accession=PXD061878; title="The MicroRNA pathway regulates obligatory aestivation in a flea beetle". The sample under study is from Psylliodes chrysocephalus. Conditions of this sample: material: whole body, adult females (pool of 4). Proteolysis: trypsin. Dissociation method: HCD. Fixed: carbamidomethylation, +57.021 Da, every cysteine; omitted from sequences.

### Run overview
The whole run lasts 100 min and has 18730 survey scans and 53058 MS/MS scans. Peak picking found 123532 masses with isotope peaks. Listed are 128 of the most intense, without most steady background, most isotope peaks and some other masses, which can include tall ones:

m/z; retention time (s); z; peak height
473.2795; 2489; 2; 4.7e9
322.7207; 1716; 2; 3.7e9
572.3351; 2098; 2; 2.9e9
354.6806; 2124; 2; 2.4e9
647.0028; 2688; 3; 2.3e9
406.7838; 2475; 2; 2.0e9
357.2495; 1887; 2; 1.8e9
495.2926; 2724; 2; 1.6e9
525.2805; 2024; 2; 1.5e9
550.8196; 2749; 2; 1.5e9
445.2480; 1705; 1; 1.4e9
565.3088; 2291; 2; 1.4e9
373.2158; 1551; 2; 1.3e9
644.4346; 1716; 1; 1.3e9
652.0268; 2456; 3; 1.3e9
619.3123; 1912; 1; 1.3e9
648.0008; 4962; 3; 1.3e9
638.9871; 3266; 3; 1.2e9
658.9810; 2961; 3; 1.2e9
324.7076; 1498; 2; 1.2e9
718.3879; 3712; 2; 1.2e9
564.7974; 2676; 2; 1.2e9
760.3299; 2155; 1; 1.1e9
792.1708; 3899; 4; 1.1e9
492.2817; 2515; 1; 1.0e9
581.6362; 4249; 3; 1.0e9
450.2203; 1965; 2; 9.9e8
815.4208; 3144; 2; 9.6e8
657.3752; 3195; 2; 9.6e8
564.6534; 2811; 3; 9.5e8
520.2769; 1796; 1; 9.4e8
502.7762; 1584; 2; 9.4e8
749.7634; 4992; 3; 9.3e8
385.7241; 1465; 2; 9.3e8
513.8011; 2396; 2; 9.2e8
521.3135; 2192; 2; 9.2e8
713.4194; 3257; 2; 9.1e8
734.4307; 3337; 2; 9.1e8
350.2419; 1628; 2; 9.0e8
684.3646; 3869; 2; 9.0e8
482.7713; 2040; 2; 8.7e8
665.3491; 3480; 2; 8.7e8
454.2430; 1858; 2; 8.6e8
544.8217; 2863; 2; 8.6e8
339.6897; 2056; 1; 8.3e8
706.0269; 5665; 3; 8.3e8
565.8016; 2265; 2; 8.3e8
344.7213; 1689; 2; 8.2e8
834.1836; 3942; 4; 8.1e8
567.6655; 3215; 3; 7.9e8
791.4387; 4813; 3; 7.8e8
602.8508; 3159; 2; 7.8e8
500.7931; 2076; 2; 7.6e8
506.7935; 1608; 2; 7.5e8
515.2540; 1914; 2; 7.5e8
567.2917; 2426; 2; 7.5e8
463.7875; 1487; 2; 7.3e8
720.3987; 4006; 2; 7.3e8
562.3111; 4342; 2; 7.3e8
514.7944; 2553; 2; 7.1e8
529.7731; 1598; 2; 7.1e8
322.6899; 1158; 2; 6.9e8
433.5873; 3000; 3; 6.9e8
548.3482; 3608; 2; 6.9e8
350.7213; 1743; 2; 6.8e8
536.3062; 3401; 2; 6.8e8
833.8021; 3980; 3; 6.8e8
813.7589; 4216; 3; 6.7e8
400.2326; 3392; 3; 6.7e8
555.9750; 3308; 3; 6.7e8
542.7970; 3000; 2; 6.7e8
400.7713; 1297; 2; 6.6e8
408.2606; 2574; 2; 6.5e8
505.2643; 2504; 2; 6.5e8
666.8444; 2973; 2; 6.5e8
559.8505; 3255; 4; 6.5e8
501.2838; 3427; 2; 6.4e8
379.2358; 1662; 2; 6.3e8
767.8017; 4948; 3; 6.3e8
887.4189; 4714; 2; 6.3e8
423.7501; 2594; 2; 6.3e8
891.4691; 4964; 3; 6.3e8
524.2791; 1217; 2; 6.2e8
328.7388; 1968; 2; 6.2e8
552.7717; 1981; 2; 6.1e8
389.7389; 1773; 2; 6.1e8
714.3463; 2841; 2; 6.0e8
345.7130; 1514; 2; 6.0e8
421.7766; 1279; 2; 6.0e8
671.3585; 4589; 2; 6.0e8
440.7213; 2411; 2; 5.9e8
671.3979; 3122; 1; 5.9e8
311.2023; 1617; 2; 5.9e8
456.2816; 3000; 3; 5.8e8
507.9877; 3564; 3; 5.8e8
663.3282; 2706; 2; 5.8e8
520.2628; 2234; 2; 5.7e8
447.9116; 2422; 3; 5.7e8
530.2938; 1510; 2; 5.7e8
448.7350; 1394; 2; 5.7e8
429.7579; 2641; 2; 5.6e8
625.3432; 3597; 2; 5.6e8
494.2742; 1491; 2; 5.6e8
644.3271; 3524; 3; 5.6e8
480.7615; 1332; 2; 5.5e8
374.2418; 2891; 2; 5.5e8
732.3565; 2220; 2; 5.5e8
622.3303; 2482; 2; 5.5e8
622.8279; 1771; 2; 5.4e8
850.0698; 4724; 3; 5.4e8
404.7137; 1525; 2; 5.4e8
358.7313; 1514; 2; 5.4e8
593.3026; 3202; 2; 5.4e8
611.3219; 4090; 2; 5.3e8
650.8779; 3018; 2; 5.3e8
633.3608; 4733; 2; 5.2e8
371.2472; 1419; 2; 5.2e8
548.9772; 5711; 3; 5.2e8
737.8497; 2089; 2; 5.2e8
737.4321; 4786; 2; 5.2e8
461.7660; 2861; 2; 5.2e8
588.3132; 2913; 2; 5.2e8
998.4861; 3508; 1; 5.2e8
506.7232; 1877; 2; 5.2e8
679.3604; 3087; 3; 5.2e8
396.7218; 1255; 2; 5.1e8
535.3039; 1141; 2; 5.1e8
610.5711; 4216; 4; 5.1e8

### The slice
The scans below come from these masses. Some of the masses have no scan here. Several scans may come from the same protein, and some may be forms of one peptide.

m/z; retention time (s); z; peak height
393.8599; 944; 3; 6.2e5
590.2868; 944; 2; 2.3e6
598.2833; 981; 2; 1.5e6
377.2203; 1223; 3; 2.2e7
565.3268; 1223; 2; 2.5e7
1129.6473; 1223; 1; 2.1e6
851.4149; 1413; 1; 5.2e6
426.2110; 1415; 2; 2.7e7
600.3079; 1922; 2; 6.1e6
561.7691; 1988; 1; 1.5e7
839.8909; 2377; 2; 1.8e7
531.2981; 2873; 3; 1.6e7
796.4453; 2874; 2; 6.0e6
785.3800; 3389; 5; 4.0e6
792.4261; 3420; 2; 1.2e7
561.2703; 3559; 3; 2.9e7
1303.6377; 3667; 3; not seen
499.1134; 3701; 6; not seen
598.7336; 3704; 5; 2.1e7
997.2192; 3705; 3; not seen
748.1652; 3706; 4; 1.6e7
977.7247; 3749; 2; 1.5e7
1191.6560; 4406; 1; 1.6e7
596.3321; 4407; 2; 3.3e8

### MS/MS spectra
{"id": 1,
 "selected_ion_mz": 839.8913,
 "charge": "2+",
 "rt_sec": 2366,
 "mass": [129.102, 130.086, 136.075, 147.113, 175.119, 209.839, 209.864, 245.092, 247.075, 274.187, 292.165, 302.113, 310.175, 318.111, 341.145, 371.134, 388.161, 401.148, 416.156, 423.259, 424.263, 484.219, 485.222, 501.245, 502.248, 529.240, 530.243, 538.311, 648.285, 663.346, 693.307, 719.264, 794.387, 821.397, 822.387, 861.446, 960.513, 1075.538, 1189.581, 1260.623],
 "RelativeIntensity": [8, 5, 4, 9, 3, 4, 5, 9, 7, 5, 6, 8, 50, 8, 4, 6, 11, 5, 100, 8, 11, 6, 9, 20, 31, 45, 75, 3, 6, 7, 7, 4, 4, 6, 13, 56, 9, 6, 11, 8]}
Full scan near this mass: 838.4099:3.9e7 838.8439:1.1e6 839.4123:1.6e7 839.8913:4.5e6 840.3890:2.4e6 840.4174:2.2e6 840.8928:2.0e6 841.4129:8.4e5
Putative peptide: MDATANDVPTPYEVR
Chance of being right: 99%
Source protein: Protein disulfide-isomerase (PSYICH_LOCUS4166, A0A9P0CMB4)
Marked peaks:
175.119,y(1)
274.187,y(2)
663.346,y(5)
861.446,y(7)
960.513,y(8)
1075.538,y(9)
1189.581,y(10)
1260.623,y(11)
247.075,b(2)
318.111,b(3)
719.264,b(7)
401.148,b(4)-H2O
136.075,Y immonium

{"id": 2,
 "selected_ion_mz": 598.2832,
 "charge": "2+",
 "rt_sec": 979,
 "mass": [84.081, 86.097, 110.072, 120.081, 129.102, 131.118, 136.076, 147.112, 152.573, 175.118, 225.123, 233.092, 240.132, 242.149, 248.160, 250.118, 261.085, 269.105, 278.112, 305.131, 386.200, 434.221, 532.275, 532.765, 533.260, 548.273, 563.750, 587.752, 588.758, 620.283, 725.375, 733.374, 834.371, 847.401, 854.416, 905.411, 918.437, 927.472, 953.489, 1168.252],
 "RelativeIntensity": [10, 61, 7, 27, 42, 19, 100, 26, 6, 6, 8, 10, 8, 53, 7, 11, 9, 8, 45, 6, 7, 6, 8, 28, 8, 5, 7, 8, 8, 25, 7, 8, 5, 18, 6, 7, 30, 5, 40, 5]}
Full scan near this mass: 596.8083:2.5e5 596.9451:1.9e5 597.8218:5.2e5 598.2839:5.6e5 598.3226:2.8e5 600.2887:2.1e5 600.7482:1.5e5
Putative peptide: YNANLSEEQK
Chance of being right: 99%
Source protein: HMG box domain-containing protein (PSYICH_LOCUS6689, A0A9P0GE99)
Marked peaks:
147.112,y(1)
533.260,y(4)
620.283,y(5)
733.374,y(6)
847.401,y(7)
918.437,y(8)
278.112,b(2)
129.102,y(1)-H2O
386.200,y(3)-H2O
261.085,b(2)-NH3
250.118,a(2)
84.081,K-NH3 immonium
86.097,L/I immonium
136.076,Y immonium

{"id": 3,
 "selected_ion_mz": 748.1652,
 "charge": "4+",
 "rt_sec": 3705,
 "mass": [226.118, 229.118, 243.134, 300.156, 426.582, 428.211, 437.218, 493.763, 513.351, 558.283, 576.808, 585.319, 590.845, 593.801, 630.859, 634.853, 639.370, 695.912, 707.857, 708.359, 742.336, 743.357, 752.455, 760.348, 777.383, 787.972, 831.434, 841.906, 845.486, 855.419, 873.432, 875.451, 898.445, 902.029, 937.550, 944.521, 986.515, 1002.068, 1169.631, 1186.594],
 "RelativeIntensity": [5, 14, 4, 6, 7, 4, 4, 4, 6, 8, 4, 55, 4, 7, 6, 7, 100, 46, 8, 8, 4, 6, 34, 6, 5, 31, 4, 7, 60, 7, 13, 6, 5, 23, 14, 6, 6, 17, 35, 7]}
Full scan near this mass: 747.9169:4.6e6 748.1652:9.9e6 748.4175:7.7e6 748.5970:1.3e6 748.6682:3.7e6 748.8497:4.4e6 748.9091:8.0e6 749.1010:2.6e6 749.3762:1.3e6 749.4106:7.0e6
Putative peptide: EGKGEGTTLIEALDAILPPSRPTEKPLR isolated at M+1
Chance of being right: 90%
Source protein: a variant or close relative of Elongation factor 1-alpha (PSYICH_LOCUS4170, A0A9P0CKU5)
Marked peaks:
513.351,y(4)
590.845,y(10)²⁺
639.370,y(11)²⁺
426.582,y(11)³⁺
695.912,y(12)²⁺
752.455,y(13)²⁺
787.972,y(14)²⁺
845.486,y(15)²⁺
902.029,y(16)²⁺
937.550,y(17)²⁺
1002.068,y(18)²⁺
760.348,b(8)
873.432,b(9)
437.218,b(9)²⁺
986.515,b(10)
493.763,b(10)²⁺
558.283,b(11)²⁺
1186.594,b(12)
593.801,b(12)²⁺
707.857,b(14)²⁺
630.859,y(11)-NH3²⁺
742.336,b(8)-H2O
855.419,b(9)-H2O
428.211,b(9)-H2O²⁺
229.118,internal-LD
243.134,internal-IE
300.156,internal-ALD
708.359,b(14)²⁺ isotope

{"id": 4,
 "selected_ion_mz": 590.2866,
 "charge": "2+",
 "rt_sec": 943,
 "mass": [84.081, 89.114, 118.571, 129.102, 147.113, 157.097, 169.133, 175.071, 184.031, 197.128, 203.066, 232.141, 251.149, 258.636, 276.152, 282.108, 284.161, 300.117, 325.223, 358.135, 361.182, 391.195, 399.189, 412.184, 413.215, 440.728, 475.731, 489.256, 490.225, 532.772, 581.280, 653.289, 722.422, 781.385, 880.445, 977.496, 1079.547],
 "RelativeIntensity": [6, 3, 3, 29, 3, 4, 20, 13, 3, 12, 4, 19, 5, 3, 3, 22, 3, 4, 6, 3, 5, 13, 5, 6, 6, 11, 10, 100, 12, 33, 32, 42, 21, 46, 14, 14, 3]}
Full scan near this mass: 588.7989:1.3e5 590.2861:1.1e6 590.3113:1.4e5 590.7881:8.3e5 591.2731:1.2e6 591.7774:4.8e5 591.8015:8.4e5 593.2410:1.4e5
Putative peptide: DSPVKYEEGR
Chance of being right: 99%
Source protein: Protein disulfide-isomerase (PSYICH_LOCUS4166, A0A9P0CMB4)
Marked peaks:
232.141,y(2)
361.182,y(3)
490.225,y(4)
653.289,y(5)
781.385,y(6)
391.195,y(6)²⁺
880.445,y(7)
440.728,y(7)²⁺
977.496,y(8)
489.256,y(8)²⁺
532.772,y(9)²⁺
203.066,b(2)
300.117,b(3)
399.189,b(4)
282.108,b(3)-H2O
175.071,a(2)
581.280,parent-H2O²⁺
169.133,internal-PV-CO
197.128,internal-PV
284.161,internal-SPV
325.223,internal-PVK
84.081,K-NH3 immonium

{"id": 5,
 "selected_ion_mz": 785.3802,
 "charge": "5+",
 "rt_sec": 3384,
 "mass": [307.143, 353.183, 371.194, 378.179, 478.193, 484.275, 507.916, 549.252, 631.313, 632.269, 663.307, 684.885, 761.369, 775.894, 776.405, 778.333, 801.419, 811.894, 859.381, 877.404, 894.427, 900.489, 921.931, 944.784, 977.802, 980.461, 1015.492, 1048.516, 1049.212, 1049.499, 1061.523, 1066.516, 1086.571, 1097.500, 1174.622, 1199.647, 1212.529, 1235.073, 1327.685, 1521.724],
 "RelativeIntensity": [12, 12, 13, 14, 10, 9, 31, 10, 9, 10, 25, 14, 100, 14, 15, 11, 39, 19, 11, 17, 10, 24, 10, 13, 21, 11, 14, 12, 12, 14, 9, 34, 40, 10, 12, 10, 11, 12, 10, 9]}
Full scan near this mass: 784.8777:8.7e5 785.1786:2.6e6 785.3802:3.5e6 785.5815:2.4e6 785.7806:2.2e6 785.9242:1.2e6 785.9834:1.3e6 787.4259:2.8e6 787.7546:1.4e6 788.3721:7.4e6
Putative peptide: GASDFM[Oxidation]AQVIVLNHPGQIAN[Deamidated]GYTPVLDCHTAHIACK
Chance of being right: 65%
Other candidates: GASDFM[Oxidation]AQVIVLN[Deamidated]HPGQIANGYTPVLDCHTAHIACK (confidence 10%); GASDFM[Oxidation]AQVIVLNHPGQIANGYTPVLDCHTAHIACK isolated at M+1 (confidence 5%); something unlisted (confidence 20%)
A deamidated peptide is hard to tell from a heavier isotope of the unmodified one.
Source protein: a variant or close relative of Elongation factor 1-alpha (PSYICH_LOCUS4170, A0A9P0CKU5), if the peptide is right
Marked peaks, assuming the first:
307.143,y(2)
378.179,y(3)
1097.500,y(9)
549.252,y(9)²⁺
1212.529,y(10)
663.307,y(11)²⁺
1521.724,y(13)
761.369,y(13)²⁺
507.916,y(13)³⁺
811.894,y(14)²⁺
921.931,y(16)²⁺
478.193,b(5)
632.269,b(7)-CH4SO

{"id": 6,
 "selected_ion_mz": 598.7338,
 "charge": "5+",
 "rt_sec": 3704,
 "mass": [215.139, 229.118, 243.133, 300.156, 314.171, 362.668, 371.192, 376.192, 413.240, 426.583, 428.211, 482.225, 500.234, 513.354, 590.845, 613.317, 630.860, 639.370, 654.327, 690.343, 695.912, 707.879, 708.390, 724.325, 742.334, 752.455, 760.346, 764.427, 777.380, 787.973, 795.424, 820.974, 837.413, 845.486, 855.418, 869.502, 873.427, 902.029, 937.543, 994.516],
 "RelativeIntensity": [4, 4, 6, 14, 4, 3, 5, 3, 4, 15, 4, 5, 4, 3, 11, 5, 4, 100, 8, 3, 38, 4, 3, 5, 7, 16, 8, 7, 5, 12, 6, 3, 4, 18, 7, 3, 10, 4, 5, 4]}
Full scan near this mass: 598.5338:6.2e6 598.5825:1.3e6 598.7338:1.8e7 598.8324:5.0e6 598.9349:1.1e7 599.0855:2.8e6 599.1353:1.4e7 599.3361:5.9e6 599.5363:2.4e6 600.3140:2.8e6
Putative peptide: EGKGEGTTLIEALDAILPPSRPTEKPLR isolated at M+1
Chance of being right: 90%
Source protein: a variant or close relative of Elongation factor 1-alpha (PSYICH_LOCUS4170, A0A9P0CKU5)
Marked peaks:
513.354,y(4)
590.845,y(10)²⁺
639.370,y(11)²⁺
426.583,y(11)³⁺
695.912,y(12)²⁺
752.455,y(13)²⁺
787.973,y(14)²⁺
845.486,y(15)²⁺
902.029,y(16)²⁺
937.543,y(17)²⁺
760.346,b(8)
873.427,b(9)
630.860,y(11)-NH3²⁺
742.334,b(8)-H2O
855.418,b(9)-H2O
428.211,b(9)-H2O²⁺
215.139,internal-TL
229.118,internal-LD
243.133,internal-IE
300.156,internal-ALD
314.171,internal-IEA
371.192,internal-ALDA
413.240,internal-LDAI

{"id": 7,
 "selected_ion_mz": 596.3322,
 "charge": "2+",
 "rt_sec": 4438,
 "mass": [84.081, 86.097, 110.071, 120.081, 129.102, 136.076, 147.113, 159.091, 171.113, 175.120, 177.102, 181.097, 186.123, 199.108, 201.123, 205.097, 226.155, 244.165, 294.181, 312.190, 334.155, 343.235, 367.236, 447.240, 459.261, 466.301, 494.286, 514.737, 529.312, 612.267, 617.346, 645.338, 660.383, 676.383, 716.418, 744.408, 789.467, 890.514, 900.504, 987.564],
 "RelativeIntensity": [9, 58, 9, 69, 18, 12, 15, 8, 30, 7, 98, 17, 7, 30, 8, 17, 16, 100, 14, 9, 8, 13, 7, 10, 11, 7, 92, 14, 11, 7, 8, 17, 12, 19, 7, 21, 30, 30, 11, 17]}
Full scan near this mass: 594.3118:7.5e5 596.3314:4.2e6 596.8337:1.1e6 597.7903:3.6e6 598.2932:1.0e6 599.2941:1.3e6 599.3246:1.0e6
Putative peptide: GFPTLFWVPK
Chance of being right: 99%
Source protein: Protein disulfide-isomerase (PSYICH_LOCUS4166, A0A9P0CMB4)
Marked peaks:
147.113,y(1)
244.165,y(2)
343.235,y(3)
529.312,y(4)
676.383,y(5)
789.467,y(6)
890.514,y(7)
987.564,y(8)
494.286,y(8)²⁺
205.097,b(2)
129.102,y(1)-H2O
226.155,y(2)-H2O
645.338,b(6)-H2O
177.102,a(2)
171.113,internal-PT-CO
181.097,internal-PT-H2O
199.108,internal-PT
294.181,internal-PTL-H2O
312.190,internal-PTL
334.155,internal-FW
447.240,internal-LFW
459.261,internal-FPTL
744.408,internal-PTLFWV
84.081,K-NH3 immonium
86.097,L/I immonium
120.081,F immonium
159.091,W immonium

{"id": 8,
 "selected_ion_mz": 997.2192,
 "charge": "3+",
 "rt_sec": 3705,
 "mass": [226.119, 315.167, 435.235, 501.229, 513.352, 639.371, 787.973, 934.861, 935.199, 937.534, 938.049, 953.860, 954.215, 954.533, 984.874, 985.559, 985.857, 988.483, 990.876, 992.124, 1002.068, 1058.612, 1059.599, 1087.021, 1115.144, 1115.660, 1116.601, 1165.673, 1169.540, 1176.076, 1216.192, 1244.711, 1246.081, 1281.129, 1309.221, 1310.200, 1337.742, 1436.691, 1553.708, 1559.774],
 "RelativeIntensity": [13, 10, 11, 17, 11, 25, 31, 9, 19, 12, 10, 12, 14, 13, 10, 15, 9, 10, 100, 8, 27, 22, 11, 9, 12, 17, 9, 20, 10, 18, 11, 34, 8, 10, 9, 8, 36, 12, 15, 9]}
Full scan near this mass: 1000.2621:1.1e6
Putative peptide: EGKGEGTTLIEALDAILPPSRPTEKPLR isolated at M+1
Chance of being right: 90%
Source protein: a variant or close relative of Elongation factor 1-alpha (PSYICH_LOCUS4170, A0A9P0CKU5)
Marked peaks:
513.352,y(4)
639.371,y(11)²⁺
787.973,y(14)²⁺
937.534,y(17)²⁺
1002.068,y(18)²⁺
1058.612,y(19)²⁺
1115.144,y(20)²⁺
1165.673,y(21)²⁺
1216.192,y(22)²⁺
1244.711,y(23)²⁺
1309.221,y(24)²⁺
1337.742,y(25)²⁺
934.861,y(26)³⁺
315.167,b(3)
501.229,b(5)
990.876,parent-H2O³⁺
935.199,y(26)³⁺ isotope

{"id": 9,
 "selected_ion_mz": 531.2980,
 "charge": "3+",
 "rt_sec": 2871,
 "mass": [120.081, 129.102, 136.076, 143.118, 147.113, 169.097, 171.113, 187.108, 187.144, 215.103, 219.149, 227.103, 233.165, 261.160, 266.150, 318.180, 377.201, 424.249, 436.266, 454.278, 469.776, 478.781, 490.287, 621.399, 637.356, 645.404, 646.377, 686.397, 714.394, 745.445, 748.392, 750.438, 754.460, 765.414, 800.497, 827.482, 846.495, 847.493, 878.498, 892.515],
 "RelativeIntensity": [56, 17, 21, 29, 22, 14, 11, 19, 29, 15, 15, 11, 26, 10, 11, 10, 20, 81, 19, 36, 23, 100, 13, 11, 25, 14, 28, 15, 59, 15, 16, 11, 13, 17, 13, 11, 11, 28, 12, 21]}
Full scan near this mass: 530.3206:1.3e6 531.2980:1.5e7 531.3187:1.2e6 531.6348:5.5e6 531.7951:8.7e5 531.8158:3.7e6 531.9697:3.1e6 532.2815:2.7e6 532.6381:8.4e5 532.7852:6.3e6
Putative peptide: RPLSPYLQFITEK
Chance of being right: 99%
Source protein: HMG box domain-containing protein (PSYICH_LOCUS6689, A0A9P0GE99)
Marked peaks:
147.113,y(1)
377.201,y(3)
490.287,y(4)
637.356,y(5)
765.414,y(6)
878.498,y(7)
454.278,b(4)
714.394,b(6)
827.482,b(7)
129.102,y(1)-H2O
748.392,y(6)-NH3
436.266,b(4)-H2O
686.397,a(6)
120.081,F immonium
136.076,Y immonium

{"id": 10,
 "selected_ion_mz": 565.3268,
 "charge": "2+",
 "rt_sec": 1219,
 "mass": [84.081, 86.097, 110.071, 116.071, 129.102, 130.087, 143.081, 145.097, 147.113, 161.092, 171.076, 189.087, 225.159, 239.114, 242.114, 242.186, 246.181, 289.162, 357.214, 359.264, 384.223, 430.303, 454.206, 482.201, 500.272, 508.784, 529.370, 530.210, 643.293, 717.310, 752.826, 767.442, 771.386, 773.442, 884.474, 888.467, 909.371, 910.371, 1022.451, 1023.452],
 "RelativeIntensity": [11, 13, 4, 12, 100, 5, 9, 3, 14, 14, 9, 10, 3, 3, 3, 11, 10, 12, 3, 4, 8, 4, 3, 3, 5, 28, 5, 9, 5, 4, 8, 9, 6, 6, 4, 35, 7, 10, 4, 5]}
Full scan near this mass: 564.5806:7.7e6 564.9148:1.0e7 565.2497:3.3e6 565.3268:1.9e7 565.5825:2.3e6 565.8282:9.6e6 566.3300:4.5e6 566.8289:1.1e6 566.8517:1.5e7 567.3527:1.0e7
Putative peptide: LKDEDVAIVK
Chance of being right: 99%
Source protein: Protein disulfide-isomerase (PSYICH_LOCUS4166, A0A9P0CMB4)
Marked peaks:
147.113,y(1)
246.181,y(2)
359.264,y(3)
430.303,y(4)
529.370,y(5)
773.442,y(7)
888.467,y(8)
508.784,y(9)²⁺
242.186,b(2)
357.214,b(3)
771.386,b(7)
884.474,b(8)
129.102,y(1)-H2O
130.087,y(1)-NH3
500.272,y(9)-NH3²⁺
225.159,b(2)-NH3
84.081,K-NH3 immonium
86.097,L/I immonium

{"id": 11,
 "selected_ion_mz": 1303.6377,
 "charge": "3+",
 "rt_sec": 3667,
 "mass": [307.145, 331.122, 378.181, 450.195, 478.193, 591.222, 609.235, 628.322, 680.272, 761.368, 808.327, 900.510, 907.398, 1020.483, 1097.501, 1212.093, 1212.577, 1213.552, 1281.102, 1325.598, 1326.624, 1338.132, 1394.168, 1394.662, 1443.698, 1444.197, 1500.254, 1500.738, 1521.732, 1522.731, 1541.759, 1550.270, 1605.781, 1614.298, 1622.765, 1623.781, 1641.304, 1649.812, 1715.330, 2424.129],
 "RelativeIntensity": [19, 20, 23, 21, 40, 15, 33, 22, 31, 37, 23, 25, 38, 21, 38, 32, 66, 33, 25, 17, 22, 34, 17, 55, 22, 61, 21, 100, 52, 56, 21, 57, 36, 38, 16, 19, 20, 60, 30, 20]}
Putative peptide: GASDFMAQVIVLNHPGQIAN[Deamidated]GYTPVLDCHTAHIACK isolated at M+2
Chance of being right: 85%
Other candidates: something unlisted (confidence 15%)
Source protein: a variant or close relative of Elongation factor 1-alpha (PSYICH_LOCUS4170, A0A9P0CKU5)
Marked peaks:
307.145,y(2)
378.181,y(3)
628.322,y(5)
1097.501,y(9)
1325.598,y(11)
1521.732,y(13)
761.368,y(13)²⁺
1622.765,y(14)
2424.129,y(22)
1212.577,y(22)²⁺
1281.102,y(23)²⁺
1338.132,y(24)²⁺
1394.662,y(25)²⁺
1444.197,y(26)²⁺
1500.738,y(27)²⁺
1550.270,y(28)²⁺
1614.298,y(29)²⁺
1649.812,y(30)²⁺
1715.330,y(31)²⁺
331.122,b(4)
478.193,b(5)
609.235,b(6)
680.272,b(7)
808.327,b(8)
907.398,b(9)
1020.483,b(10)
1605.781,y(14)-NH3
1541.759,y(28)-NH3²⁺
1641.304,y(30)-NH3²⁺
591.222,b(6)-H2O
450.195,a(5)
1522.731,y(13) isotope
1623.781,y(14) isotope

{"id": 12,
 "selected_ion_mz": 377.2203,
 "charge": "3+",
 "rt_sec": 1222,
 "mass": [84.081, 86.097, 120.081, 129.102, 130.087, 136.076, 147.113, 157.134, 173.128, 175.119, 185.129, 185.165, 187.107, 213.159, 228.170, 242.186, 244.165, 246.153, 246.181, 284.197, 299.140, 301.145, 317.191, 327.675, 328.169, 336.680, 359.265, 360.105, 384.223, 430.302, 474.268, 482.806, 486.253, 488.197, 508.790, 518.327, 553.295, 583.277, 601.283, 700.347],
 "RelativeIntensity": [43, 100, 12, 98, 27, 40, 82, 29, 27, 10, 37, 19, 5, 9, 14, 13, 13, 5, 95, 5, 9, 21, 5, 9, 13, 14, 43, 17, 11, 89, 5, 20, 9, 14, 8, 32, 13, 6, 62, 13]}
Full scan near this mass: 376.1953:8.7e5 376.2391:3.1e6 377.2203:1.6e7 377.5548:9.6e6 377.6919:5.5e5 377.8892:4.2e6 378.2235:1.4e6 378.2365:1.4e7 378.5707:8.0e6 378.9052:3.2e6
Same neutral mass as scan 10, at another charge and at about the same time. The peaks in common include scan 10's b(2), y(1), y(2), y(3) and y(4).
Putative peptide: LKDEDVAIVK
Chance of being right: 99%
Source protein: Protein disulfide-isomerase (PSYICH_LOCUS4166, A0A9P0CMB4)
Marked peaks:
147.113,y(1)
246.181,y(2)
359.265,y(3)
430.302,y(4)
242.186,b(2)
486.253,b(4)
601.283,b(5)
301.145,b(5)²⁺
700.347,b(6)
129.102,y(1)-H2O
130.087,y(1)-NH3
228.170,y(2)-H2O
583.277,b(5)-H2O
157.134,internal-AI-CO
185.129,internal-AI
185.165,internal-IV-CO
213.159,internal-IV
284.197,internal-VAI
360.105,internal-DED
488.197,internal-KDED
84.081,K-NH3 immonium
86.097,L/I immonium

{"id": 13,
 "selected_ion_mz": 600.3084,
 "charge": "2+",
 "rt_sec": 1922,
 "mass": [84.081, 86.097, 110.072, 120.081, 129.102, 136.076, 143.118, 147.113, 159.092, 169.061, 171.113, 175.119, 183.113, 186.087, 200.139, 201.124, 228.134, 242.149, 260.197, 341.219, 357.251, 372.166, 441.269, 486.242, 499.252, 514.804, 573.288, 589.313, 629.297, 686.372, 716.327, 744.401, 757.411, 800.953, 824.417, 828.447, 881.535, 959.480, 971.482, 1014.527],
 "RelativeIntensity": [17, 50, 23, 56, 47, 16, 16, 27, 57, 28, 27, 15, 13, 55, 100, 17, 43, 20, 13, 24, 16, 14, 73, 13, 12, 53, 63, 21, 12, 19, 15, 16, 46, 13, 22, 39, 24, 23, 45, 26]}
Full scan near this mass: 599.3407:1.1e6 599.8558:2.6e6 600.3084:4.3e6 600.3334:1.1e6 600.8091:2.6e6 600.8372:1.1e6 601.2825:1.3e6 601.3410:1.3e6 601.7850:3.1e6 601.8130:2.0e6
Putative peptide: GQWAALPEAEK
Chance of being right: 99%
Source protein: HMG box domain-containing protein (PSYICH_LOCUS6689, A0A9P0GE99)
Marked peaks:
147.113,y(1)
573.288,y(5)
686.372,y(6)
757.411,y(7)
828.447,y(8)
1014.527,y(9)
186.087,b(2)
372.166,b(3)
129.102,y(1)-H2O
499.252,y(9)-NH3²⁺
169.061,b(2)-NH3
84.081,K-NH3 immonium
86.097,L/I immonium
159.092,W immonium

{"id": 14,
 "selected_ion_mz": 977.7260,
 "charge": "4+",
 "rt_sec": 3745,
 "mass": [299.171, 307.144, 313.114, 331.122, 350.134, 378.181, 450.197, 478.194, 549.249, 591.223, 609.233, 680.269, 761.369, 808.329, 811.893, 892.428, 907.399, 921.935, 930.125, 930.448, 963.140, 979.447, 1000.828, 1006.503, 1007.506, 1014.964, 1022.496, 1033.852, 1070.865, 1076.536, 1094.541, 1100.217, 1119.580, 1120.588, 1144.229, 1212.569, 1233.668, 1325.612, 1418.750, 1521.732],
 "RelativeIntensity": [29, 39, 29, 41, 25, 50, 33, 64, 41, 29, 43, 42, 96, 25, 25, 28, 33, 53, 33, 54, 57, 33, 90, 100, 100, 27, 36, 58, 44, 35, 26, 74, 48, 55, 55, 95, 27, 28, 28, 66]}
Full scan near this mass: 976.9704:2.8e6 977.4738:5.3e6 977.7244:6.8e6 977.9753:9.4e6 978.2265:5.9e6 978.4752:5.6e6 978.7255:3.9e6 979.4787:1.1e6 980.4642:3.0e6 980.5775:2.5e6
Putative peptide: GASDFMAQVIVLNHPGQIAN[Deamidated]GYTPVLDCHTAHIACK isolated at M+1
Chance of being right: 90%
Source protein: a variant or close relative of Elongation factor 1-alpha (PSYICH_LOCUS4170, A0A9P0CKU5)
Marked peaks:
307.144,y(2)
378.181,y(3)
549.249,y(9)²⁺
1325.612,y(11)
1521.732,y(13)
761.369,y(13)²⁺
811.893,y(14)²⁺
921.935,y(16)²⁺
979.447,y(17)²⁺
1014.964,y(18)²⁺
1212.569,y(22)²⁺
892.428,y(24)³⁺
930.125,y(25)³⁺
963.140,y(26)³⁺
1000.828,y(27)³⁺
1033.852,y(28)³⁺
1076.536,y(29)³⁺
1100.217,y(30)³⁺
331.122,b(4)
478.194,b(5)
609.233,b(6)
680.269,b(7)
808.329,b(8)
907.399,b(9)
313.114,b(4)-H2O
591.223,b(6)-H2O
450.197,a(5)
299.171,internal-AQV
350.134,internal-SDF

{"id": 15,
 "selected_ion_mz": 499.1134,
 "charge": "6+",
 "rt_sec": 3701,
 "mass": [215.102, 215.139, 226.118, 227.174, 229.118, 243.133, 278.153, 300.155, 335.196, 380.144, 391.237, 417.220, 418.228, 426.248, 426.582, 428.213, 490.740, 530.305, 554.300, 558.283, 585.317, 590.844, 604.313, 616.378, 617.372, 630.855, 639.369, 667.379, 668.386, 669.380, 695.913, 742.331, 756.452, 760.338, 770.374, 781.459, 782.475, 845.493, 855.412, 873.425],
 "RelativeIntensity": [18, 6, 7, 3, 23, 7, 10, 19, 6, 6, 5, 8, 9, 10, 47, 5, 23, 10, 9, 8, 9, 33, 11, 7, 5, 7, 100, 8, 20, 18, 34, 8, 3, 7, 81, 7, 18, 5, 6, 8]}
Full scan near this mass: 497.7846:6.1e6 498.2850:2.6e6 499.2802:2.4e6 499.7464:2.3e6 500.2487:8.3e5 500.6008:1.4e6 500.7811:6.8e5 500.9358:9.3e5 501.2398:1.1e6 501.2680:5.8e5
Putative peptide: EGKGEGTTLIEALDAILPPSRPTEKPLR isolated at M+1
Chance of being right: 90%
Source protein: a variant or close relative of Elongation factor 1-alpha (PSYICH_LOCUS4170, A0A9P0CKU5)
Marked peaks:
590.844,y(10)²⁺
639.369,y(11)²⁺
426.582,y(11)³⁺
695.913,y(12)²⁺
845.493,y(15)²⁺
668.386,y(18)³⁺
873.425,b(9)
558.283,b(11)²⁺
630.855,y(11)-NH3²⁺
742.331,b(8)-H2O
855.412,b(9)-H2O
428.213,b(9)-H2O²⁺
215.139,internal-TL
227.174,internal-LI
229.118,internal-LD
243.133,internal-IE
300.155,internal-ALD

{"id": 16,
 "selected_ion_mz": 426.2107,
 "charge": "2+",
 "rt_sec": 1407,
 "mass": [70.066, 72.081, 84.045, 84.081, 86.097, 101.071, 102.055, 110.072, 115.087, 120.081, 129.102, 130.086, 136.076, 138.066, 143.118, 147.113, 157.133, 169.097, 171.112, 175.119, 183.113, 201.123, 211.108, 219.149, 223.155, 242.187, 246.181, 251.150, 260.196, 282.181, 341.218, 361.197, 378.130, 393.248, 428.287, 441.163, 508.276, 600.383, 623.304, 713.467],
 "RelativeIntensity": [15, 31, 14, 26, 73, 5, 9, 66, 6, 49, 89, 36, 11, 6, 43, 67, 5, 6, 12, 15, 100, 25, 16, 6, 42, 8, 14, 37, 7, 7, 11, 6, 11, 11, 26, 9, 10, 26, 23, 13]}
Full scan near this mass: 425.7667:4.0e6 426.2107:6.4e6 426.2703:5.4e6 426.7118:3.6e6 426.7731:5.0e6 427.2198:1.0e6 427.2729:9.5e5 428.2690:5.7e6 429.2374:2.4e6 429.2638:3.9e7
Putative peptide: EVDDFVK
Chance of being right: 99%
Source protein: Protein disulfide-isomerase (PSYICH_LOCUS4166, A0A9P0CMB4)
Marked peaks:
147.113,y(1)
246.181,y(2)
393.248,y(3)
508.276,y(4)
623.304,y(5)
129.102,y(1)-H2O
130.086,y(1)-NH3
211.108,b(2)-H2O
441.163,b(4)-H2O
102.055,a(1)
201.123,a(2)
378.130,internal-DDF
72.081,V immonium
84.045,E-H2O immonium
84.081,K-NH3 immonium
120.081,F immonium

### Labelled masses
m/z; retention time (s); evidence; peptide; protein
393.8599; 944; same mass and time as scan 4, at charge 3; DSPVKYEEGR; Protein disulfide-isomerase (A0A9P0CMB4)
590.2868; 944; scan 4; DSPVKYEEGR; Protein disulfide-isomerase (A0A9P0CMB4)
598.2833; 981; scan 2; YNANLSEEQK; HMG box domain-containing protein (A0A9P0GE99)
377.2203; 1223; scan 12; LKDEDVAIVK; Protein disulfide-isomerase (A0A9P0CMB4)
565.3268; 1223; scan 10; LKDEDVAIVK; Protein disulfide-isomerase (A0A9P0CMB4)
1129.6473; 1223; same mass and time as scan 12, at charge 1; LKDEDVAIVK; Protein disulfide-isomerase (A0A9P0CMB4)
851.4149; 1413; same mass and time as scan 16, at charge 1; EVDDFVK; Protein disulfide-isomerase (A0A9P0CMB4)
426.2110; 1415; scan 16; EVDDFVK; Protein disulfide-isomerase (A0A9P0CMB4)
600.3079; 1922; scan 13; GQWAALPEAEK; HMG box domain-containing protein (A0A9P0GE99)
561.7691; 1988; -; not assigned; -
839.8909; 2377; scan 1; MDATANDVPTPYEVR; Protein disulfide-isomerase (A0A9P0CMB4)
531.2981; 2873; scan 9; RPLSPYLQFITEK; HMG box domain-containing protein (A0A9P0GE99)
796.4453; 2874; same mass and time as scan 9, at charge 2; RPLSPYLQFITEK; HMG box domain-containing protein (A0A9P0GE99)
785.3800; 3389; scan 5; GASDFM[Oxidation]AQVIVLNHPGQIAN[Deamidated]GYTPVLDCHTAHIACK (uncertain); a variant or close relative of Elongation factor 1-alpha (A0A9P0CKU5), if the peptide is right
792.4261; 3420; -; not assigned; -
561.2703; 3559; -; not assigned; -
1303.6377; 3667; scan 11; GASDFMAQVIVLNHPGQIAN[Deamidated]GYTPVLDCHTAHIACK isolated at M+2; a variant or close relative of Elongation factor 1-alpha (A0A9P0CKU5)
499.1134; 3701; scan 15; EGKGEGTTLIEALDAILPPSRPTEKPLR isolated at M+1; a variant or close relative of Elongation factor 1-alpha (A0A9P0CKU5)
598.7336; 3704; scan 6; EGKGEGTTLIEALDAILPPSRPTEKPLR isolated at M+1; a variant or close relative of Elongation factor 1-alpha (A0A9P0CKU5)
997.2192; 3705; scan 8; EGKGEGTTLIEALDAILPPSRPTEKPLR isolated at M+1; a variant or close relative of Elongation factor 1-alpha (A0A9P0CKU5)
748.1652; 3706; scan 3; EGKGEGTTLIEALDAILPPSRPTEKPLR isolated at M+1; a variant or close relative of Elongation factor 1-alpha (A0A9P0CKU5)
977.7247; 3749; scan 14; GASDFMAQVIVLNHPGQIAN[Deamidated]GYTPVLDCHTAHIACK isolated at M+1; a variant or close relative of Elongation factor 1-alpha (A0A9P0CKU5)
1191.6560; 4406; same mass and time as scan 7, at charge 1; GFPTLFWVPK; Protein disulfide-isomerase (A0A9P0CMB4)
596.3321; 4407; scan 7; GFPTLFWVPK; Protein disulfide-isomerase (A0A9P0CMB4)

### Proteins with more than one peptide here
- Scans 1, 4, 7, 10, 12 and 16: 5 peptides of Protein disulfide-isomerase (PSYICH_LOCUS4166, A0A9P0CMB4). These scans cover residues 411-445 and 449-465 of its 491 residues.
- Scans 2, 9 and 13: 3 peptides of HMG box domain-containing protein (PSYICH_LOCUS6689, A0A9P0GE99). These scans cover residues 57-69, 122-131 and 191-201 of its 261 residues.
- Scans 3, 6, 8, 11, 14 and 15: 2 peptides of Elongation factor 1-alpha (PSYICH_LOCUS4170, A0A9P0CKU5) or of its close relatives. Scan 5 may belong here too.